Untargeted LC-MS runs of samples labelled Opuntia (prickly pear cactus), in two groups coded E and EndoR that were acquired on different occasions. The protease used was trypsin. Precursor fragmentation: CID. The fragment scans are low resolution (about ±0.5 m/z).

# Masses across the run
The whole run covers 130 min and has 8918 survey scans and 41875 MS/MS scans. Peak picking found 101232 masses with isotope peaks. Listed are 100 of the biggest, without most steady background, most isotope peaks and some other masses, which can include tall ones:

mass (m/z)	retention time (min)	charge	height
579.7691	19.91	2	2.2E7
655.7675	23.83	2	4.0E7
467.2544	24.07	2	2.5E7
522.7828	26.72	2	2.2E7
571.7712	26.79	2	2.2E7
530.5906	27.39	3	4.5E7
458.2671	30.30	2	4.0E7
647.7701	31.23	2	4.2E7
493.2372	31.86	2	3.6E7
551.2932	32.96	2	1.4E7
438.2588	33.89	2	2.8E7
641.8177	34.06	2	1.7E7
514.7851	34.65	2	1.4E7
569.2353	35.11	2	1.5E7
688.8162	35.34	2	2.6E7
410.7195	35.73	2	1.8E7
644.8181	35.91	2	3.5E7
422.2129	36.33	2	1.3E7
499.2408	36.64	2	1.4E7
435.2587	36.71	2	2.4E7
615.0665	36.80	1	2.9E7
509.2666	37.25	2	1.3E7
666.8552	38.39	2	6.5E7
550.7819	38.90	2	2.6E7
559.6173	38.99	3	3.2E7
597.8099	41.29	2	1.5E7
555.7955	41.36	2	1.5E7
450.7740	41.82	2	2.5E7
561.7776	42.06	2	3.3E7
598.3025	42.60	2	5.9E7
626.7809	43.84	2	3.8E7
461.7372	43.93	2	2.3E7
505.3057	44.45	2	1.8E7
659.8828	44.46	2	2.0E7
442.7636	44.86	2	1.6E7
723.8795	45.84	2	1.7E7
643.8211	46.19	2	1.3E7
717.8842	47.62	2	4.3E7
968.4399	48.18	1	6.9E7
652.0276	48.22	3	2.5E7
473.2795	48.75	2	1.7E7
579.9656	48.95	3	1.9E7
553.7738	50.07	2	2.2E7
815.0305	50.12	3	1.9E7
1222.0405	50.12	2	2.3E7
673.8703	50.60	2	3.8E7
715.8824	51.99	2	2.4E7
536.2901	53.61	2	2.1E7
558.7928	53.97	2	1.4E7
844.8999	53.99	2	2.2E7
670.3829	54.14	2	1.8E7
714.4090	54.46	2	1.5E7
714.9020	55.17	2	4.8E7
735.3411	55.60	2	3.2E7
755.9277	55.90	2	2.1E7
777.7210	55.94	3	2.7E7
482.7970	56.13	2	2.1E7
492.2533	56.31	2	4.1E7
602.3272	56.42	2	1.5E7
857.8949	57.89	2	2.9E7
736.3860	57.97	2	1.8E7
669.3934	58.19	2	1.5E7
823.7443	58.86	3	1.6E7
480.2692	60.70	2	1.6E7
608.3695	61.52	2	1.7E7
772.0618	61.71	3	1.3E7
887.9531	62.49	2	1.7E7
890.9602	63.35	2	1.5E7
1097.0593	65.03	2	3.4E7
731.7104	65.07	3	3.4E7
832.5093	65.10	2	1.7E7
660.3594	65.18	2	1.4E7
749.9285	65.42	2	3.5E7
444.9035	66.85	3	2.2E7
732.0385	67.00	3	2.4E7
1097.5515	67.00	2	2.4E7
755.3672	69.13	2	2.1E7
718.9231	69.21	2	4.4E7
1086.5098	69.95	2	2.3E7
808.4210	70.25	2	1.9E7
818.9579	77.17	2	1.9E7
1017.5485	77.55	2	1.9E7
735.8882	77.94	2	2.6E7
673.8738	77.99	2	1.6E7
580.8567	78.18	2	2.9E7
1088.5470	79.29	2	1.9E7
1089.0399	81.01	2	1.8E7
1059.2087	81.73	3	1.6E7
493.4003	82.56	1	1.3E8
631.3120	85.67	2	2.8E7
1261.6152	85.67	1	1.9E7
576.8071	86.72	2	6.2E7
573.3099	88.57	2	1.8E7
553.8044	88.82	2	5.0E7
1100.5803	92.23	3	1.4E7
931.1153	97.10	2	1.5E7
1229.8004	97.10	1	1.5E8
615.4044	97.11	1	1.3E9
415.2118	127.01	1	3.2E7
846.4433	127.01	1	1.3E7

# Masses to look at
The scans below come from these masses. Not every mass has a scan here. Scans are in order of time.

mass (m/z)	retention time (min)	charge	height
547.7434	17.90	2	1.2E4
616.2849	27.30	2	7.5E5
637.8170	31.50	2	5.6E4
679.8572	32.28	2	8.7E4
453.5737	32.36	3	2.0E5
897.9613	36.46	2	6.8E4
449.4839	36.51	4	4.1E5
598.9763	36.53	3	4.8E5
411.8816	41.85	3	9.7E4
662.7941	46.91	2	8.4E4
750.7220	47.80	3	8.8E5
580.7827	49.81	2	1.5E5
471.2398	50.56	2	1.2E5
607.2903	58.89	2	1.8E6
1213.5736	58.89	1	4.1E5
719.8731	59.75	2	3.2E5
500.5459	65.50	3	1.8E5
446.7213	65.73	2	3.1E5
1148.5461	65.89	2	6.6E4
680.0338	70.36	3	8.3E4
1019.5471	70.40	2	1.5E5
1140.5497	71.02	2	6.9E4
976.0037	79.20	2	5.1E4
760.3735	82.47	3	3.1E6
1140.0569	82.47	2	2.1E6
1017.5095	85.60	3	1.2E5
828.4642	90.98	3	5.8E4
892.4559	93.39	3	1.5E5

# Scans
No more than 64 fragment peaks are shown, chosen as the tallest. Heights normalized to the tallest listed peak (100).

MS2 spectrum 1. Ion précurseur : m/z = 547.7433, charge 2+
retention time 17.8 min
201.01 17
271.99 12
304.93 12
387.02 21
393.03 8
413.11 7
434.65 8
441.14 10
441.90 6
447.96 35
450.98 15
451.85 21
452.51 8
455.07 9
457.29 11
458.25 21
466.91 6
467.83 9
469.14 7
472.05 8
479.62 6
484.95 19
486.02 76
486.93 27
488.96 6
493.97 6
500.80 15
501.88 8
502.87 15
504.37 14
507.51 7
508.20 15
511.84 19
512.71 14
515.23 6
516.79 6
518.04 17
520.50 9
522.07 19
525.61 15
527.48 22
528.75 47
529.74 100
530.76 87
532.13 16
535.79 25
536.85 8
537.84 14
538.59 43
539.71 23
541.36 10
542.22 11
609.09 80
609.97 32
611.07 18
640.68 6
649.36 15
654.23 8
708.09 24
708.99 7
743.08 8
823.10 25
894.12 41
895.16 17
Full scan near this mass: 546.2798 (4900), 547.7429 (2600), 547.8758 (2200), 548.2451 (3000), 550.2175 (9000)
Likeliest peptide: AEADVSAM[Oxidation]ER [secure, 99%]
Annotation: [(201.01, "b(2)"), (271.99, "b(3)"), (304.93, "y(5)²⁺"), (387.02, "b(4)"), (447.96, "y(8)²⁺"), (450.98, "y(3)"), (486.02, "b(5)"), (486.93, "b(5) M+1"), (522.07, "y(4)"), (538.59, "parent-H2O²⁺"), (609.09, "y(5)"), (609.97, "y(5) M+1"), (708.09, "y(6)"), (708.99, "y(6) M+1"), (823.10, "y(7)"), (894.12, "y(8)"), (895.16, "y(8) M+1")]

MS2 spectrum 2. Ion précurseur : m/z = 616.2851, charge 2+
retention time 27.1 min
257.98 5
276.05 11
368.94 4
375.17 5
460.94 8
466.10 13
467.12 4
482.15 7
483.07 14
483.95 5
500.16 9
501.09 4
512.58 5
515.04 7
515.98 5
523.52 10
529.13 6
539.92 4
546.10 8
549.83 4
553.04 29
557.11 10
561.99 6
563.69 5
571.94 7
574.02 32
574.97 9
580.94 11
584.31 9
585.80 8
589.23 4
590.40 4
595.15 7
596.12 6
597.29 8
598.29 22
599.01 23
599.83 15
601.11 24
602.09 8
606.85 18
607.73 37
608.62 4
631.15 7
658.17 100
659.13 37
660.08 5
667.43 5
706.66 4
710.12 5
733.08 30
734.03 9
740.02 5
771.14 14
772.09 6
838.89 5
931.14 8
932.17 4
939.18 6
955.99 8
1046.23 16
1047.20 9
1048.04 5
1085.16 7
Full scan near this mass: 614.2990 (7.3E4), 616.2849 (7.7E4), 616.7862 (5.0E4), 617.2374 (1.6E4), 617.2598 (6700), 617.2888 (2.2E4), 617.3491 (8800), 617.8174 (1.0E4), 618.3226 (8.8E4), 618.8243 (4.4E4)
Likeliest peptide: ANDC[Carbamidomethyl]IGPEVEK [secure, 99%]
Annotation: [(257.98, "y(2)-H2O"), (276.05, "y(2)"), (375.17, "y(3)"), (460.94, "b(4)"), (466.10, "y(8)²⁺"), (523.52, "y(9)²⁺"), (546.10, "a(5)"), (557.11, "b(5)-NH3"), (574.02, "b(5)"), (574.97, "b(5) M+1"), (601.11, "y(5)"), (602.09, "y(5) M+1"), (631.15, "b(6)"), (658.17, "y(6)"), (659.13, "y(6) M+1"), (710.12, "b(7)-H2O"), (771.14, "y(7)"), (772.09, "y(7) M+1"), (931.14, "y(8)"), (932.17, "y(8) M+1"), (939.18, "b(9)-NH3"), (1046.23, "y(9)"), (1047.20, "y(9) M+1"), (1085.16, "b(10)")]

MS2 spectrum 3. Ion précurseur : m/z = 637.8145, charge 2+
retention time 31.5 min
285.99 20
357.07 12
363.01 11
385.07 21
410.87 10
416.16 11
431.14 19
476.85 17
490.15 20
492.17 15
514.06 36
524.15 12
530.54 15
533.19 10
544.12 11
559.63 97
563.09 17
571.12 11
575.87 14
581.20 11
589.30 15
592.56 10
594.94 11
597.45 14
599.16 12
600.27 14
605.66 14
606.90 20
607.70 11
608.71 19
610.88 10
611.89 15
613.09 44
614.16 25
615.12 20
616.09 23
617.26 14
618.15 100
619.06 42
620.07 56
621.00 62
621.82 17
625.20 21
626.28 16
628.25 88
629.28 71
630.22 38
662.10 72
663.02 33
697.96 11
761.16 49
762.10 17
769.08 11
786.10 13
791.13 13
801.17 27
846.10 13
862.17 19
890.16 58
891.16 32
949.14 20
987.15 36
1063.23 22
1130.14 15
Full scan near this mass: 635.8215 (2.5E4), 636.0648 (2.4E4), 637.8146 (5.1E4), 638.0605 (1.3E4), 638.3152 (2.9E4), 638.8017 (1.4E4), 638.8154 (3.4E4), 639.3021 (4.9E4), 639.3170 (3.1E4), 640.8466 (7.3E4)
Likeliest peptide: VDAVEVN[Deamidated]GSVER [probable, 90%]
Annotation: [(285.99, "b(3)"), (357.07, "a(4)"), (385.07, "b(4)"), (490.15, "y(4)"), (514.06, "b(5)"), (530.54, "y(10)²⁺"), (613.09, "b(6)"), (662.10, "y(6)"), (663.02, "y(6) M+1"), (761.16, "y(7)"), (762.10, "y(7) M+1"), (890.16, "y(8)"), (891.16, "y(8) M+1")]

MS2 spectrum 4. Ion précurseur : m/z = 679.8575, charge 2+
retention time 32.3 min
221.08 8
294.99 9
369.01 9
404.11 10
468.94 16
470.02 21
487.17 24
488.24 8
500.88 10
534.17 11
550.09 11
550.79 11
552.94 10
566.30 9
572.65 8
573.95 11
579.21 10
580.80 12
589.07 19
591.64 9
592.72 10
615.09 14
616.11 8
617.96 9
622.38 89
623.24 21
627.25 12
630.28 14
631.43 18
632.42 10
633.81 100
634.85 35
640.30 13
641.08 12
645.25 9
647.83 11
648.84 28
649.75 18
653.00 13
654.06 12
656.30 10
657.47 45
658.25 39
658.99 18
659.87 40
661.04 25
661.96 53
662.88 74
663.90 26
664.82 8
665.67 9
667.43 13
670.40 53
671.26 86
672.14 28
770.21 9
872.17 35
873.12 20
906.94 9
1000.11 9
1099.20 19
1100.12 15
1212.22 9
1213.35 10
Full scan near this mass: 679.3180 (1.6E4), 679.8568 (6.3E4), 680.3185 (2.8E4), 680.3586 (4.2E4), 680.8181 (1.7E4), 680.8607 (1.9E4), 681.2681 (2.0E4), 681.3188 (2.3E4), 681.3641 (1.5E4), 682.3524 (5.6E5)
Likeliest peptide: DRGPYPADQVIK [probable, 95%]
Annotation: [(487.17, "y(4)"), (488.24, "y(4) M+1"), (589.07, "b(5)"), (622.38, "y(11)²⁺"), (670.40, "parent-H2O²⁺"), (770.21, "y(7)"), (872.17, "b(8)"), (873.12, "b(8) M+1"), (1000.11, "b(9)"), (1099.20, "b(10)"), (1100.12, "b(10) M+1")]

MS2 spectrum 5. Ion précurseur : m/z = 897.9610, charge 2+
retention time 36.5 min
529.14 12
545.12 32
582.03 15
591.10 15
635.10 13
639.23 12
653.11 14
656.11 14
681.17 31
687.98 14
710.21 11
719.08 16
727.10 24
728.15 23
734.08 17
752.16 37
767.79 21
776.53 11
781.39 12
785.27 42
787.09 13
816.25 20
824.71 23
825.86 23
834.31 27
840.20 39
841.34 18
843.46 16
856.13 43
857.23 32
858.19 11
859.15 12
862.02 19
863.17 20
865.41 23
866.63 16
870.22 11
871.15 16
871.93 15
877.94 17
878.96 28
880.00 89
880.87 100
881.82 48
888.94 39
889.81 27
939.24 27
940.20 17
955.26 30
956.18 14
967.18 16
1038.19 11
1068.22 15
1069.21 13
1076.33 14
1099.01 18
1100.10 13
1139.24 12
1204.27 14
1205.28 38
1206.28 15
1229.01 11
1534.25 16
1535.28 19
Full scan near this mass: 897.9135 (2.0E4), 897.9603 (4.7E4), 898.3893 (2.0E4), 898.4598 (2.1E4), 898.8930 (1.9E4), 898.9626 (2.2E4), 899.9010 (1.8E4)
Likeliest peptide: YALELHIVHQSQDNK [secure, 99%]
Annotation: [(591.10, "y(5)"), (719.08, "y(6)"), (727.10, "b(6)"), (840.20, "b(7)"), (841.34, "b(7) M+1"), (856.13, "y(7)"), (888.94, "parent-H2O²⁺"), (939.24, "b(8)"), (940.20, "b(8) M+1"), (955.26, "y(8)"), (956.18, "y(8) M+1"), (1068.22, "y(9)"), (1069.21, "y(9) M+1"), (1076.33, "b(9)"), (1204.27, "b(10)"), (1205.28, "y(10)"), (1206.28, "y(10) M+1")]

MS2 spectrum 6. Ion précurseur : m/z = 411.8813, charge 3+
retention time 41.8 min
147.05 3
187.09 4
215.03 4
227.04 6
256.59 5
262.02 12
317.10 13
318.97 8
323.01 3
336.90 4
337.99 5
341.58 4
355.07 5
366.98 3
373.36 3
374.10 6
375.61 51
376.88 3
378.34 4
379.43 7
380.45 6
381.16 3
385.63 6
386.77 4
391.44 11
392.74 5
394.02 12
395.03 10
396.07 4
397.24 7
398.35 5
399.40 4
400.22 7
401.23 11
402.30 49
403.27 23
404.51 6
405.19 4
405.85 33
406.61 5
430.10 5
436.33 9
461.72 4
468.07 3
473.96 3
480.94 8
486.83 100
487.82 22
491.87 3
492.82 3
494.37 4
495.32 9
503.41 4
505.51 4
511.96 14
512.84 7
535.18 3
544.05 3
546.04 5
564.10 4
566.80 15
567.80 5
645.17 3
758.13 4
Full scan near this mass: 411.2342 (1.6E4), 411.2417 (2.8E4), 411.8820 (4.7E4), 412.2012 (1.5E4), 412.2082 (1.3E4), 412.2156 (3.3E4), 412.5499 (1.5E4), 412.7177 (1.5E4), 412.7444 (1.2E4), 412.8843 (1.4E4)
Likeliest peptide: TC[Carbamidomethyl]TLLVHFDK [favoured, 75%] or something else [outside chance, 25%]
Annotation: [(147.05, "y(1)"), (262.02, "b(2) or y(2)"), (405.85, "parent-H2O³⁺"), (436.33, "y(7)²⁺"), (486.83, "y(8)²⁺ or b(8)²⁺"), (566.80, "y(9)²⁺")]

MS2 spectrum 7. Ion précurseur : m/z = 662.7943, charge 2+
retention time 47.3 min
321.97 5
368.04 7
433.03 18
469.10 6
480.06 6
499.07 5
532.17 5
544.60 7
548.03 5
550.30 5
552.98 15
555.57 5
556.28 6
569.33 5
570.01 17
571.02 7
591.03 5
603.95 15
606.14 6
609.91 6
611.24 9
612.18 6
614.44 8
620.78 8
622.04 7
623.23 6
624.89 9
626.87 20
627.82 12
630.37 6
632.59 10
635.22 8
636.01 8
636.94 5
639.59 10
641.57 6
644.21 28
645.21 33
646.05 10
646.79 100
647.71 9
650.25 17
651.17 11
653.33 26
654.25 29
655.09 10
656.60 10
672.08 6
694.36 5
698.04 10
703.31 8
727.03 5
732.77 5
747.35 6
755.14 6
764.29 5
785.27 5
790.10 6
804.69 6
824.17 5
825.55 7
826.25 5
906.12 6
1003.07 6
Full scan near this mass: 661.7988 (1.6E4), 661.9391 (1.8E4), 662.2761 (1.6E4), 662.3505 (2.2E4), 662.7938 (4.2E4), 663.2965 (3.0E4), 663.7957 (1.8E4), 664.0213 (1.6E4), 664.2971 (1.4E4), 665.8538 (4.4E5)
Likeliest peptide: GYFMQQTM[Oxidation]FR [secure, 99%]
Annotation: [(321.97, "y(2)"), (368.04, "b(3)"), (469.10, "y(3)"), (499.07, "b(4)"), (552.98, "y(4)-NH3 or y(8)²⁺"), (570.01, "y(4)"), (571.02, "y(4) M+1"), (626.87, "b(5)"), (698.04, "y(5)"), (755.14, "b(6)"), (826.25, "y(6)"), (1003.07, "b(8)")]

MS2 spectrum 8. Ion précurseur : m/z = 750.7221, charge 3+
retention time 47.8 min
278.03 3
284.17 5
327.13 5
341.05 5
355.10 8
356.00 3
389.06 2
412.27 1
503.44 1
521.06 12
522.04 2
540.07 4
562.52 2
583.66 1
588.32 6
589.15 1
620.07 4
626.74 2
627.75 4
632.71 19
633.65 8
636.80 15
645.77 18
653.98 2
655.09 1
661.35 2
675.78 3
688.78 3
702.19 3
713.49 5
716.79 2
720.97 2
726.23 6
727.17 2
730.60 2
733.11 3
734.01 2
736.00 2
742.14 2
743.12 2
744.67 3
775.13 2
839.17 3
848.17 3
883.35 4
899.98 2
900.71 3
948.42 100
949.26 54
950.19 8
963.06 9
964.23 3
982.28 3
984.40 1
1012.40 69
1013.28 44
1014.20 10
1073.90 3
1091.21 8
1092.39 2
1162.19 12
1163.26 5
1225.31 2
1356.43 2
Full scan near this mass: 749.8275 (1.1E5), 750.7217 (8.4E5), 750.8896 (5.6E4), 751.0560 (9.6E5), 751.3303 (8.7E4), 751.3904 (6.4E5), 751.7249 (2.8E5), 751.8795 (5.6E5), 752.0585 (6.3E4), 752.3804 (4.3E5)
Likeliest peptide: LIGAPPGYVGHEEGGQLTEAVR [uncertain, 45%] or something else [uncertain, 55%]
Annotation: [(284.17, "b(3)"), (355.10, "b(4)"), (356.00, "b(4) M+1"), (588.32, "b(7)-H2O"), (589.15, "b(7)-H2O M+1"), (632.71, "y(18)³⁺"), (948.42, "y(18)²⁺"), (1012.40, "y(20)²⁺")]

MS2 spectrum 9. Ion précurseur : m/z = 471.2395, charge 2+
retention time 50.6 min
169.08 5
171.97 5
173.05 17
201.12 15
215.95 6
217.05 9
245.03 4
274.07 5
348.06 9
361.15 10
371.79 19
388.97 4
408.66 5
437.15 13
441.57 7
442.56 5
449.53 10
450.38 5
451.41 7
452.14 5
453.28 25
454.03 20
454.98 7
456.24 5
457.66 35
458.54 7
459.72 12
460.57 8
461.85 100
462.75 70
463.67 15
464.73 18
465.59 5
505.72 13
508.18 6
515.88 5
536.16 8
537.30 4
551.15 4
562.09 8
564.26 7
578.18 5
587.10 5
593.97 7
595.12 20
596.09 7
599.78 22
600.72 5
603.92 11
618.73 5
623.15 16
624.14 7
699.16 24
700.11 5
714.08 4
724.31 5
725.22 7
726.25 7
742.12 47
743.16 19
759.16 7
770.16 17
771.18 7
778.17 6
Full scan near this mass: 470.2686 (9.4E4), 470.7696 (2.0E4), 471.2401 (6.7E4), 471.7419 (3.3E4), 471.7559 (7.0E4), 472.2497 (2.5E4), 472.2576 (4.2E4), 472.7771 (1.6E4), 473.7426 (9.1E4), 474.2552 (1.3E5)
Likeliest peptide: not identified

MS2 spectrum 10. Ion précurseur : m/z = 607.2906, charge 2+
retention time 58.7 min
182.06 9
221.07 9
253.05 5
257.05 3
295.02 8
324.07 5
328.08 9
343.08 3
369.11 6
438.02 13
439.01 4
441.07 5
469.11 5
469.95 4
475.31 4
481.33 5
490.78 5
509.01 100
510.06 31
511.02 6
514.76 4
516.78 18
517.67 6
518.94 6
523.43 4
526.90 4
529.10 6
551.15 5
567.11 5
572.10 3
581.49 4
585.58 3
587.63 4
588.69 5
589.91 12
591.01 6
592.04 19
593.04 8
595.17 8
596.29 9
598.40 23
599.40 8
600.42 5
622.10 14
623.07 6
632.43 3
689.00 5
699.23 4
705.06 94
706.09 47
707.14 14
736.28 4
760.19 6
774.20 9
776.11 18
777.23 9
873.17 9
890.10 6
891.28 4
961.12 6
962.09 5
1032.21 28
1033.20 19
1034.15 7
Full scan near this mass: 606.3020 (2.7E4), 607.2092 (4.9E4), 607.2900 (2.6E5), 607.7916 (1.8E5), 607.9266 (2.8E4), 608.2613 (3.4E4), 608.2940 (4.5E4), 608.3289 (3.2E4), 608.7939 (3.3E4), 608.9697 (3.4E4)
Likeliest peptide: YADELIANAAY [secure, 99%]
Annotation: [(182.06, "y(1)"), (253.05, "y(2)"), (324.07, "y(3)"), (438.02, "y(4)"), (439.01, "y(4) M+1"), (509.01, "y(5)"), (510.06, "y(5) M+1"), (592.04, "b(5)"), (593.04, "b(5) M+1"), (598.40, "parent-H2O²⁺"), (622.10, "y(6)"), (623.07, "y(6) M+1"), (705.06, "b(6)"), (706.09, "b(6) M+1"), (776.11, "b(7)"), (777.23, "b(7) M+1"), (873.17, "b(8)-NH3"), (890.10, "b(8)"), (891.28, "b(8) M+1"), (1032.21, "b(10)"), (1033.20, "b(10) M+1")]

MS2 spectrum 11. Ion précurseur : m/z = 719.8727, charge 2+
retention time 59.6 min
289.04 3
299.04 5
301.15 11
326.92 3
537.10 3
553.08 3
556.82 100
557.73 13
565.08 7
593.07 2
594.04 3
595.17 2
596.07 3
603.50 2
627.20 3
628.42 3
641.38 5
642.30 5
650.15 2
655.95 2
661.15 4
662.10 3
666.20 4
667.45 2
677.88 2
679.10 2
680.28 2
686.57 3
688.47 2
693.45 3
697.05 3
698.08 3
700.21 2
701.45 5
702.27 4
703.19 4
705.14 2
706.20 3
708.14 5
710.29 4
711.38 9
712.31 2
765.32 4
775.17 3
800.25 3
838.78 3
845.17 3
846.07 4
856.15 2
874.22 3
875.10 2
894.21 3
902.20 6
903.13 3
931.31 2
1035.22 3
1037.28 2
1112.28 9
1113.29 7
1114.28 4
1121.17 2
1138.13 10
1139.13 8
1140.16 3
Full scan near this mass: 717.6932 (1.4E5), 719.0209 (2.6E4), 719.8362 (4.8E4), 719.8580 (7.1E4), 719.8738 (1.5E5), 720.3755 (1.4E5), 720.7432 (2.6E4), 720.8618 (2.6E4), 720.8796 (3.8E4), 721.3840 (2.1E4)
Likeliest peptide: GVLGSMETVYLNR [favoured, 65%] or something else [outside chance, 35%]
Annotation: [(289.04, "y(2)"), (299.04, "a(4)"), (326.92, "b(4)"), (556.82, "y(9)²⁺"), (565.08, "y(4)"), (765.32, "y(6)"), (775.17, "b(8)"), (856.15, "b(9)-H2O"), (874.22, "b(9)"), (894.21, "y(7)"), (1037.28, "b(10)"), (1112.28, "y(9)"), (1113.29, "y(9) M+1")]

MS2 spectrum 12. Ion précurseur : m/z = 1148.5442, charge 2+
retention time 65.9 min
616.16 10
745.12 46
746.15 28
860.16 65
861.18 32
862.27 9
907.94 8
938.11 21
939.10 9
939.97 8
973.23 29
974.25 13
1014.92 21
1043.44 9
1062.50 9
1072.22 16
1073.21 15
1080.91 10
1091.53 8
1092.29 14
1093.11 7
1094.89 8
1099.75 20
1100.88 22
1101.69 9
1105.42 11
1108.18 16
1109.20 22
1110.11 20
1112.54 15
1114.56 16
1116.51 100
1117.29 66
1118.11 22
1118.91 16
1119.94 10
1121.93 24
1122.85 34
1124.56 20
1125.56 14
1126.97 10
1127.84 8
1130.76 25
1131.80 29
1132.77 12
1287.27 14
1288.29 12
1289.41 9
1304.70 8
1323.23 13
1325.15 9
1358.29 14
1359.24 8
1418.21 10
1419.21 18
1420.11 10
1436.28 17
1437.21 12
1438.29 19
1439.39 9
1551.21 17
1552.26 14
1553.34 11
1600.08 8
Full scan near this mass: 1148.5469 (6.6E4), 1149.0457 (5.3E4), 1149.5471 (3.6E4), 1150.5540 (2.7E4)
Likeliest peptide: LPM[Oxidation]FGC[Carbamidomethyl]TDASQVLN[Deamidated]ELQEVK [uncertain, 45%] or LPM[Oxidation]FGC[Carbamidomethyl]TDASQVLNELQ[Deamidated]EVK [outside chance, 5%] or something else [uncertain, 50%]
Annotation (top candidate): [(616.16, "y(5)"), (745.12, "y(6)"), (746.15, "y(6) M+1"), (860.16, "y(7)"), (861.18, "y(7) M+1"), (938.11, "b(8)"), (939.10, "b(8) M+1"), (973.23, "y(8)"), (974.25, "y(8) M+1"), (1043.44, "y(18)²⁺"), (1072.22, "y(9)"), (1323.23, "b(12)"), (1436.28, "b(13)"), (1437.21, "b(13) M+1")]

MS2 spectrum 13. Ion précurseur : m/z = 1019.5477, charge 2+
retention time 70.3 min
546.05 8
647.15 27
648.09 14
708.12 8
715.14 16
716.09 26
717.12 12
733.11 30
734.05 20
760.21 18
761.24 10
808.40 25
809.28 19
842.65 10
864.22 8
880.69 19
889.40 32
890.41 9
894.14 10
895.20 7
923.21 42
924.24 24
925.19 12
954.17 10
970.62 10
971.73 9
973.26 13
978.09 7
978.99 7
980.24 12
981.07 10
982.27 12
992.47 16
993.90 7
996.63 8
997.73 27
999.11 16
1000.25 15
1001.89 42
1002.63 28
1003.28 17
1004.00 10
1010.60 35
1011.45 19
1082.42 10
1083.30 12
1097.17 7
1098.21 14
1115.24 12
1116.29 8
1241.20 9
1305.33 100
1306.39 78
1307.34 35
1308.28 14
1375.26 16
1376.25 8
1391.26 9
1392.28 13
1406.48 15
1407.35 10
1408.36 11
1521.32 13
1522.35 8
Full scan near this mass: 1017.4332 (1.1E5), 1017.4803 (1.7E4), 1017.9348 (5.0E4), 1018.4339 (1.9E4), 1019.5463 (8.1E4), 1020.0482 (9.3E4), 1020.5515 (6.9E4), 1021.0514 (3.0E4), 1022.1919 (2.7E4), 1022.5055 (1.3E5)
Likeliest peptide: LFQENTPSVVYITNLATK [probable, 90%]
Annotation: [(546.05, "y(5)"), (647.15, "y(6)"), (648.09, "y(6) M+1"), (715.14, "b(6)-H2O"), (716.09, "b(6)-NH3"), (717.12, "b(6)-NH3 M+1"), (733.11, "b(6)"), (760.21, "y(7)"), (761.24, "y(7) M+1"), (889.40, "y(16)²⁺"), (923.21, "y(8)"), (924.24, "y(8) M+1"), (1010.60, "parent-H2O²⁺"), (1115.24, "b(10)"), (1116.29, "b(10) M+1"), (1305.33, "y(12)"), (1306.39, "y(12) M+1"), (1406.48, "y(13)"), (1407.35, "y(13) M+1")]

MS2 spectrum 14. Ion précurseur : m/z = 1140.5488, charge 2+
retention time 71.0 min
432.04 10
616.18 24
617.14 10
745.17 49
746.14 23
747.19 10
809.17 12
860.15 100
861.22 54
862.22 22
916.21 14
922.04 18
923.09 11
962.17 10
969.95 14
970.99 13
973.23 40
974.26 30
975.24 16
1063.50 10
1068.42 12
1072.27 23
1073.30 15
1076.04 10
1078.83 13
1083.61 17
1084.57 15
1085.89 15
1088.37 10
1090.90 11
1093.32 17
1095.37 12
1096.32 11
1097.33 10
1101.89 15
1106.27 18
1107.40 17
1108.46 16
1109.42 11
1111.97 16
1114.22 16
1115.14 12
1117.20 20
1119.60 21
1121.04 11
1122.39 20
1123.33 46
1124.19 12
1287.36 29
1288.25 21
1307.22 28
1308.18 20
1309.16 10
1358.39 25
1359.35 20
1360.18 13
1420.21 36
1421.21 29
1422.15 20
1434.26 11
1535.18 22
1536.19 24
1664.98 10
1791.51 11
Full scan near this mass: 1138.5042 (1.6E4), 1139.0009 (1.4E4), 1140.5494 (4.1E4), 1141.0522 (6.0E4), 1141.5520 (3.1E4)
Likeliest peptide: LPMFGC[Carbamidomethyl]TDASQVLN[Deamidated]ELQEVK [favoured, 80%] or LPMFGC[Carbamidomethyl]TDASQVLNELQ[Deamidated]EVK [outside chance, 15%]
Annotation (top candidate): [(616.18, "y(5)"), (617.14, "y(5) M+1"), (745.17, "y(6)"), (746.14, "y(6) M+1"), (860.15, "y(7)"), (861.22, "y(7) M+1"), (922.04, "b(8)"), (923.09, "b(8) M+1"), (969.95, "y(17)²⁺"), (973.23, "y(8)"), (974.26, "y(8) M+1"), (1072.27, "y(9)"), (1073.30, "y(9) M+1"), (1287.36, "y(11)"), (1288.25, "y(11) M+1"), (1307.22, "b(12)"), (1308.18, "b(12) M+1"), (1358.39, "y(12)"), (1359.35, "y(12) M+1"), (1420.21, "b(13)"), (1421.21, "b(13) M+1"), (1791.51, "y(16)")]

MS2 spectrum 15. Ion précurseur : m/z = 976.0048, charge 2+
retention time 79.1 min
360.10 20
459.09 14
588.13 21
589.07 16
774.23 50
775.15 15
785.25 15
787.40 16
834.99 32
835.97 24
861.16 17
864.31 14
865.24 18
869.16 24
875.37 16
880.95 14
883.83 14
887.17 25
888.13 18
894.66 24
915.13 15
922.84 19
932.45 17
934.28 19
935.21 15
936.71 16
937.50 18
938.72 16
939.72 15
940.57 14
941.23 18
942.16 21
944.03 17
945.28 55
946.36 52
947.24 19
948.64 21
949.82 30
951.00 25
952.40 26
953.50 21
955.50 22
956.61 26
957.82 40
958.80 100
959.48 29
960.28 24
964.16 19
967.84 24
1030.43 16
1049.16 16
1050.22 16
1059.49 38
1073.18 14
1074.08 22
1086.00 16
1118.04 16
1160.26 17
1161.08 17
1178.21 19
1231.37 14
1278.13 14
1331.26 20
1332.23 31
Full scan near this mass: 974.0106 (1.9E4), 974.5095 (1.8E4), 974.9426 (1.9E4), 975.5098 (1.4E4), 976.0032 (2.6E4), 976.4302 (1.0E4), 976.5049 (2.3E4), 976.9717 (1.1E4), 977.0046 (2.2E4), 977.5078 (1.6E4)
Likeliest peptide: LTYLEGNSWLWEVGGVK [probable, 90%]
Annotation: [(360.10, "y(4) or b(3)-H2O"), (459.09, "y(5)"), (588.13, "y(6)"), (774.23, "y(7)"), (775.15, "y(7) M+1"), (787.40, "y(14)²⁺"), (861.16, "b(8)-NH3"), (887.17, "y(8)"), (888.13, "y(8) M+1")]

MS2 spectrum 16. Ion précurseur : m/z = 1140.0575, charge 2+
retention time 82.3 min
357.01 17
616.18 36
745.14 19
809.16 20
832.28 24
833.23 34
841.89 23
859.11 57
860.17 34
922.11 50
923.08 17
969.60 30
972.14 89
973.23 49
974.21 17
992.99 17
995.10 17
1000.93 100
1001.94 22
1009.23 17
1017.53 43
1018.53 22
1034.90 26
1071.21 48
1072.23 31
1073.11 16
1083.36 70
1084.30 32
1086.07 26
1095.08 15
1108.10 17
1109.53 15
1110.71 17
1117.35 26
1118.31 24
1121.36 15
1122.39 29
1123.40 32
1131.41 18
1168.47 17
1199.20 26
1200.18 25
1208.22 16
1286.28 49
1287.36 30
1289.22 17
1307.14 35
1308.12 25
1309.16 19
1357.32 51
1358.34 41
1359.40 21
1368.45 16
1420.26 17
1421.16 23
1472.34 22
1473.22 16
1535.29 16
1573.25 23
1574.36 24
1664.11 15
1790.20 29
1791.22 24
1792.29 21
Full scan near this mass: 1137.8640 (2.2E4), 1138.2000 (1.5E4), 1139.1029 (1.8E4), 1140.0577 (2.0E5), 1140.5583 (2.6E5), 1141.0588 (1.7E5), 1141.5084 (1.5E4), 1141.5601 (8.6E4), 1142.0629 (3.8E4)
Likeliest peptide: LPMFGC[Carbamidomethyl]TDASQVLNELQEVK [secure, 99%]
Annotation: [(616.18, "y(5)"), (745.14, "y(6)"), (859.11, "y(7)"), (860.17, "y(7) M+1"), (922.11, "b(8)"), (923.08, "b(8) M+1"), (969.60, "y(17)²⁺"), (972.14, "y(8)"), (973.23, "y(8) M+1"), (992.99, "b(9)"), (1034.90, "y(18)²⁺"), (1071.21, "y(9)"), (1072.23, "y(9) M+1"), (1083.36, "y(19)²⁺"), (1199.20, "y(10)"), (1208.22, "b(11)"), (1286.28, "y(11)"), (1287.36, "y(11) M+1"), (1289.22, "b(12)-H2O"), (1307.14, "b(12)"), (1308.12, "b(12) M+1"), (1357.32, "y(12)"), (1358.34, "y(12) M+1"), (1420.26, "b(13)"), (1472.34, "y(13)"), (1473.22, "y(13) M+1")]

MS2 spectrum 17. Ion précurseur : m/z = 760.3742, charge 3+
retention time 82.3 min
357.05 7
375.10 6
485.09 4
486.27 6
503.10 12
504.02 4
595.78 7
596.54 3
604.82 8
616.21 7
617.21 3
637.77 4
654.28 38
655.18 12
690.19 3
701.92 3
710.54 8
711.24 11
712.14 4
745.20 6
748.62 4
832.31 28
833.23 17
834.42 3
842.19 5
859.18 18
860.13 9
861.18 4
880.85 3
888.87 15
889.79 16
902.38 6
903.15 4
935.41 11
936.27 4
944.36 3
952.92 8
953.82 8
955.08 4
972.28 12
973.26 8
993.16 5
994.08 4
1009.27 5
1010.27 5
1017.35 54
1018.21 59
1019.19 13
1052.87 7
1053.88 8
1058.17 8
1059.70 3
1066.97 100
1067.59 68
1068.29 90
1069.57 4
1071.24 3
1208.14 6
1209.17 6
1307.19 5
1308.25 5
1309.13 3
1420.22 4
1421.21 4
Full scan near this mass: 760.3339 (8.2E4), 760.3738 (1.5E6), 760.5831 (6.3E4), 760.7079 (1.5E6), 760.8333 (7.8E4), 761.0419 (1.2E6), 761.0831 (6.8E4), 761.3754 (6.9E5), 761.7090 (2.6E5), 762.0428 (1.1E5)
Same neutral mass as scan 16, at another charge and at about the same time. Recurring here: scan 16's b(9), y(5), y(6), y(7) and y(8).
Likeliest peptide: LPMFGC[Carbamidomethyl]TDASQVLNELQEVK [probable, 90%]
Annotation: [(357.05, "y(3)-H2O"), (375.10, "y(3)"), (485.09, "y(4)-H2O"), (503.10, "y(4)"), (504.02, "y(4) M+1"), (616.21, "y(5)"), (617.21, "y(5) M+1"), (654.28, "b(12)²⁺"), (711.24, "b(13)²⁺"), (745.20, "y(6)"), (832.31, "b(15)²⁺"), (842.19, "y(7)-NH3"), (859.18, "y(7)"), (860.13, "y(7) M+1"), (888.87, "b(16)²⁺"), (952.92, "b(17)²⁺"), (972.28, "y(8)"), (973.26, "y(8) M+1"), (993.16, "b(9)"), (1017.35, "b(18)²⁺"), (1066.97, "b(19)²⁺")]

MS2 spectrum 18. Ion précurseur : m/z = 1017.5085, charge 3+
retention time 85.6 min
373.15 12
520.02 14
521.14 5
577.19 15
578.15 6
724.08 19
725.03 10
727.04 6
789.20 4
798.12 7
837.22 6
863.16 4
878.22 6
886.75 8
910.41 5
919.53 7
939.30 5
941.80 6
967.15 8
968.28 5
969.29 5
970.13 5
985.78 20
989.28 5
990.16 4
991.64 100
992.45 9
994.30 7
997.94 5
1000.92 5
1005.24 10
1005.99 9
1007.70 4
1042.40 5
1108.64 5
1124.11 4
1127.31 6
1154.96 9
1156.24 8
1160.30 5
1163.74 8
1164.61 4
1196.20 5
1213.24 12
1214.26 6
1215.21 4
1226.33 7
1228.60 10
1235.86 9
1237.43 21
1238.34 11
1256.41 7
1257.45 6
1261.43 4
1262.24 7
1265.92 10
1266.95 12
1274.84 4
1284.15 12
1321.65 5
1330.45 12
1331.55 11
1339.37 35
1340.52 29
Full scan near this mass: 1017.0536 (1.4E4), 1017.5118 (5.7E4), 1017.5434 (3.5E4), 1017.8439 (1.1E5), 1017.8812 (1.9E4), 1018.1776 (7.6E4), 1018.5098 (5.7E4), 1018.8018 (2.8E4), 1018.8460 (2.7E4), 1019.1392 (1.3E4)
Likeliest peptide: APAKDDSIPEISSAAELAAGDGFLFGFPTR [probable, 90%]
Annotation: [(373.15, "y(3)"), (520.02, "y(4)"), (577.19, "y(5)"), (578.15, "y(5) M+1"), (724.08, "y(6)"), (725.03, "y(6) M+1"), (727.04, "b(15)²⁺"), (798.12, "b(8)"), (837.22, "y(7)"), (878.22, "b(9)-NH3"), (967.15, "y(8)-NH3"), (968.28, "y(8)-NH3 M+1"), (1154.96, "b(24)-H2O²⁺"), (1156.24, "y(10)"), (1163.74, "b(24)²⁺"), (1213.24, "y(11)"), (1214.26, "y(11) M+1"), (1228.60, "b(25)-H2O²⁺"), (1237.43, "b(25)²⁺"), (1265.92, "b(26)²⁺"), (1284.15, "y(12) or y(25)²⁺"), (1330.45, "b(27)-H2O²⁺"), (1339.37, "b(27)²⁺")]

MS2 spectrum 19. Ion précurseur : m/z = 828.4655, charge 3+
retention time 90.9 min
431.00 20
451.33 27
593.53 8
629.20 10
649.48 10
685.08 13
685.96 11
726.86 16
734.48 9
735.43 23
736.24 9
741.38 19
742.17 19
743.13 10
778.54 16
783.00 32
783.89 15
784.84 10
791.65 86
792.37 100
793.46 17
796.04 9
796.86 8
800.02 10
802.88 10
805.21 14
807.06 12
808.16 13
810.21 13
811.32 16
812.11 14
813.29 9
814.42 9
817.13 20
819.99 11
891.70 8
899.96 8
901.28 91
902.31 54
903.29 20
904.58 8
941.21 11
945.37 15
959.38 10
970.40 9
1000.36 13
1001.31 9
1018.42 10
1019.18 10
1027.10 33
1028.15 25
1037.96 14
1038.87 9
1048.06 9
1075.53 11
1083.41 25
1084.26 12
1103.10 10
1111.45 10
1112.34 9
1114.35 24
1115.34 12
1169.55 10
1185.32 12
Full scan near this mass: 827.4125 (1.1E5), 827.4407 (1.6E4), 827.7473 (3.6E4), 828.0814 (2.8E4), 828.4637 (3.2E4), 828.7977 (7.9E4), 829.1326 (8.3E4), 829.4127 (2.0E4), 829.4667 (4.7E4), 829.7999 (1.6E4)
Likeliest peptide: KELDALLSDEALANVPFLILGNK [secure, 99%]
Annotation: [(431.00, "y(4)"), (593.53, "b(11)²⁺ or y(11)²⁺"), (685.08, "b(13)²⁺ or y(13)²⁺"), (783.00, "b(7) or b(15)-H2O²⁺"), (792.37, "b(15)²⁺"), (901.28, "y(8)"), (902.31, "y(8) M+1"), (970.40, "b(18)²⁺"), (1000.36, "y(9)"), (1001.31, "y(9) M+1"), (1027.10, "b(19)²⁺"), (1083.41, "b(20)²⁺"), (1114.35, "y(10) or b(10)"), (1185.32, "b(11) or y(11)")]

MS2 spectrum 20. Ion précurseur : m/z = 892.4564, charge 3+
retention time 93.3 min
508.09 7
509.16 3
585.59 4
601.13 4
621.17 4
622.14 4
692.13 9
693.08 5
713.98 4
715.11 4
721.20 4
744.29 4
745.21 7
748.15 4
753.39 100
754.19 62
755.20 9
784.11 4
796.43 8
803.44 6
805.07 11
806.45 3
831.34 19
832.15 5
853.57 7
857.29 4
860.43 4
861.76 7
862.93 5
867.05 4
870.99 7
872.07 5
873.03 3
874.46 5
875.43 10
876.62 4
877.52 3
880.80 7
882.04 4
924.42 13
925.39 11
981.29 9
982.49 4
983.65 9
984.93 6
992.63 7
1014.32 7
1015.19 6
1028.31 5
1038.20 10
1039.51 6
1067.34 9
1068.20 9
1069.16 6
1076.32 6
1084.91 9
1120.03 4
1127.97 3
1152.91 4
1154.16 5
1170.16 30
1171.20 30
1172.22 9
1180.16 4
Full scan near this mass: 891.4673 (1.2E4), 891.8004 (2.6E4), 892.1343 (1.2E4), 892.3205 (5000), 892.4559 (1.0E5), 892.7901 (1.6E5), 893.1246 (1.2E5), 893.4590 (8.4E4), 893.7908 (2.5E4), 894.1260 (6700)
Likeliest peptide: DKEDILNWGVPNNIDM[Oxidation]IALSFVR [secure, 99%]
Annotation: [(508.09, "y(4)"), (509.16, "y(4) M+1"), (601.13, "b(5)"), (621.17, "y(5)"), (692.13, "y(6)"), (693.08, "y(6) M+1"), (753.39, "y(13)²⁺"), (805.07, "b(14)²⁺ or y(7)"), (831.34, "y(15)²⁺"), (924.42, "y(16)²⁺"), (981.29, "y(17)²⁺"), (983.65, "b(17)-H2O²⁺ or b(17)-NH3²⁺"), (1014.32, "b(8)"), (1038.20, "y(18)²⁺"), (1067.34, "y(9)"), (1084.91, "b(19)²⁺"), (1170.16, "b(10)")]

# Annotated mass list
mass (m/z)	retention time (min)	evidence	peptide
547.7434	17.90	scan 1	AEADVSAM[Oxidation]ER
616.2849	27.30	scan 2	ANDC[Carbamidomethyl]IGPEVEK
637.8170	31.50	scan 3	VDAVEVN[Deamidated]GSVER
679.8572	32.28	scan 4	DRGPYPADQVIK
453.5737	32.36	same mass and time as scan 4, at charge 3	DRGPYPADQVIK
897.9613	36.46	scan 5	YALELHIVHQSQDNK
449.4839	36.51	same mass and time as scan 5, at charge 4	YALELHIVHQSQDNK
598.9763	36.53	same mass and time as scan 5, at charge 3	YALELHIVHQSQDNK
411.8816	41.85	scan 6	TC[Carbamidomethyl]TLLVHFDK (uncertain)
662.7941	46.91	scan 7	GYFMQQTM[Oxidation]FR
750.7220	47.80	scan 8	LIGAPPGYVGHEEGGQLTEAVR (only a guess)
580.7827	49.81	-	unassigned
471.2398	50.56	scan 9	unassigned
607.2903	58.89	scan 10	YADELIANAAY
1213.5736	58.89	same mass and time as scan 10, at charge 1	YADELIANAAY
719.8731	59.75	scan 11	GVLGSMETVYLNR (uncertain)
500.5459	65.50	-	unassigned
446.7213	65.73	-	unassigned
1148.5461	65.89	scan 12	LPM[Oxidation]FGC[Carbamidomethyl]TDASQVLN[Deamidated]ELQEVK (only a guess)
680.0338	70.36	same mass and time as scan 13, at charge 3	LFQENTPSVVYITNLATK
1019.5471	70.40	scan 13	LFQENTPSVVYITNLATK
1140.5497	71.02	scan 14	LPMFGC[Carbamidomethyl]TDASQVLN[Deamidated]ELQEVK (site uncertain)
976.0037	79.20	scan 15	LTYLEGNSWLWEVGGVK
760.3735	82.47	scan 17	LPMFGC[Carbamidomethyl]TDASQVLNELQEVK
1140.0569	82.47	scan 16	LPMFGC[Carbamidomethyl]TDASQVLNELQEVK
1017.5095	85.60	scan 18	APAKDDSIPEISSAAELAAGDGFLFGFPTR
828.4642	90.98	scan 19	KELDALLSDEALANVPFLILGNK
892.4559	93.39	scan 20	DKEDILNWGVPNNIDM[Oxidation]IALSFVR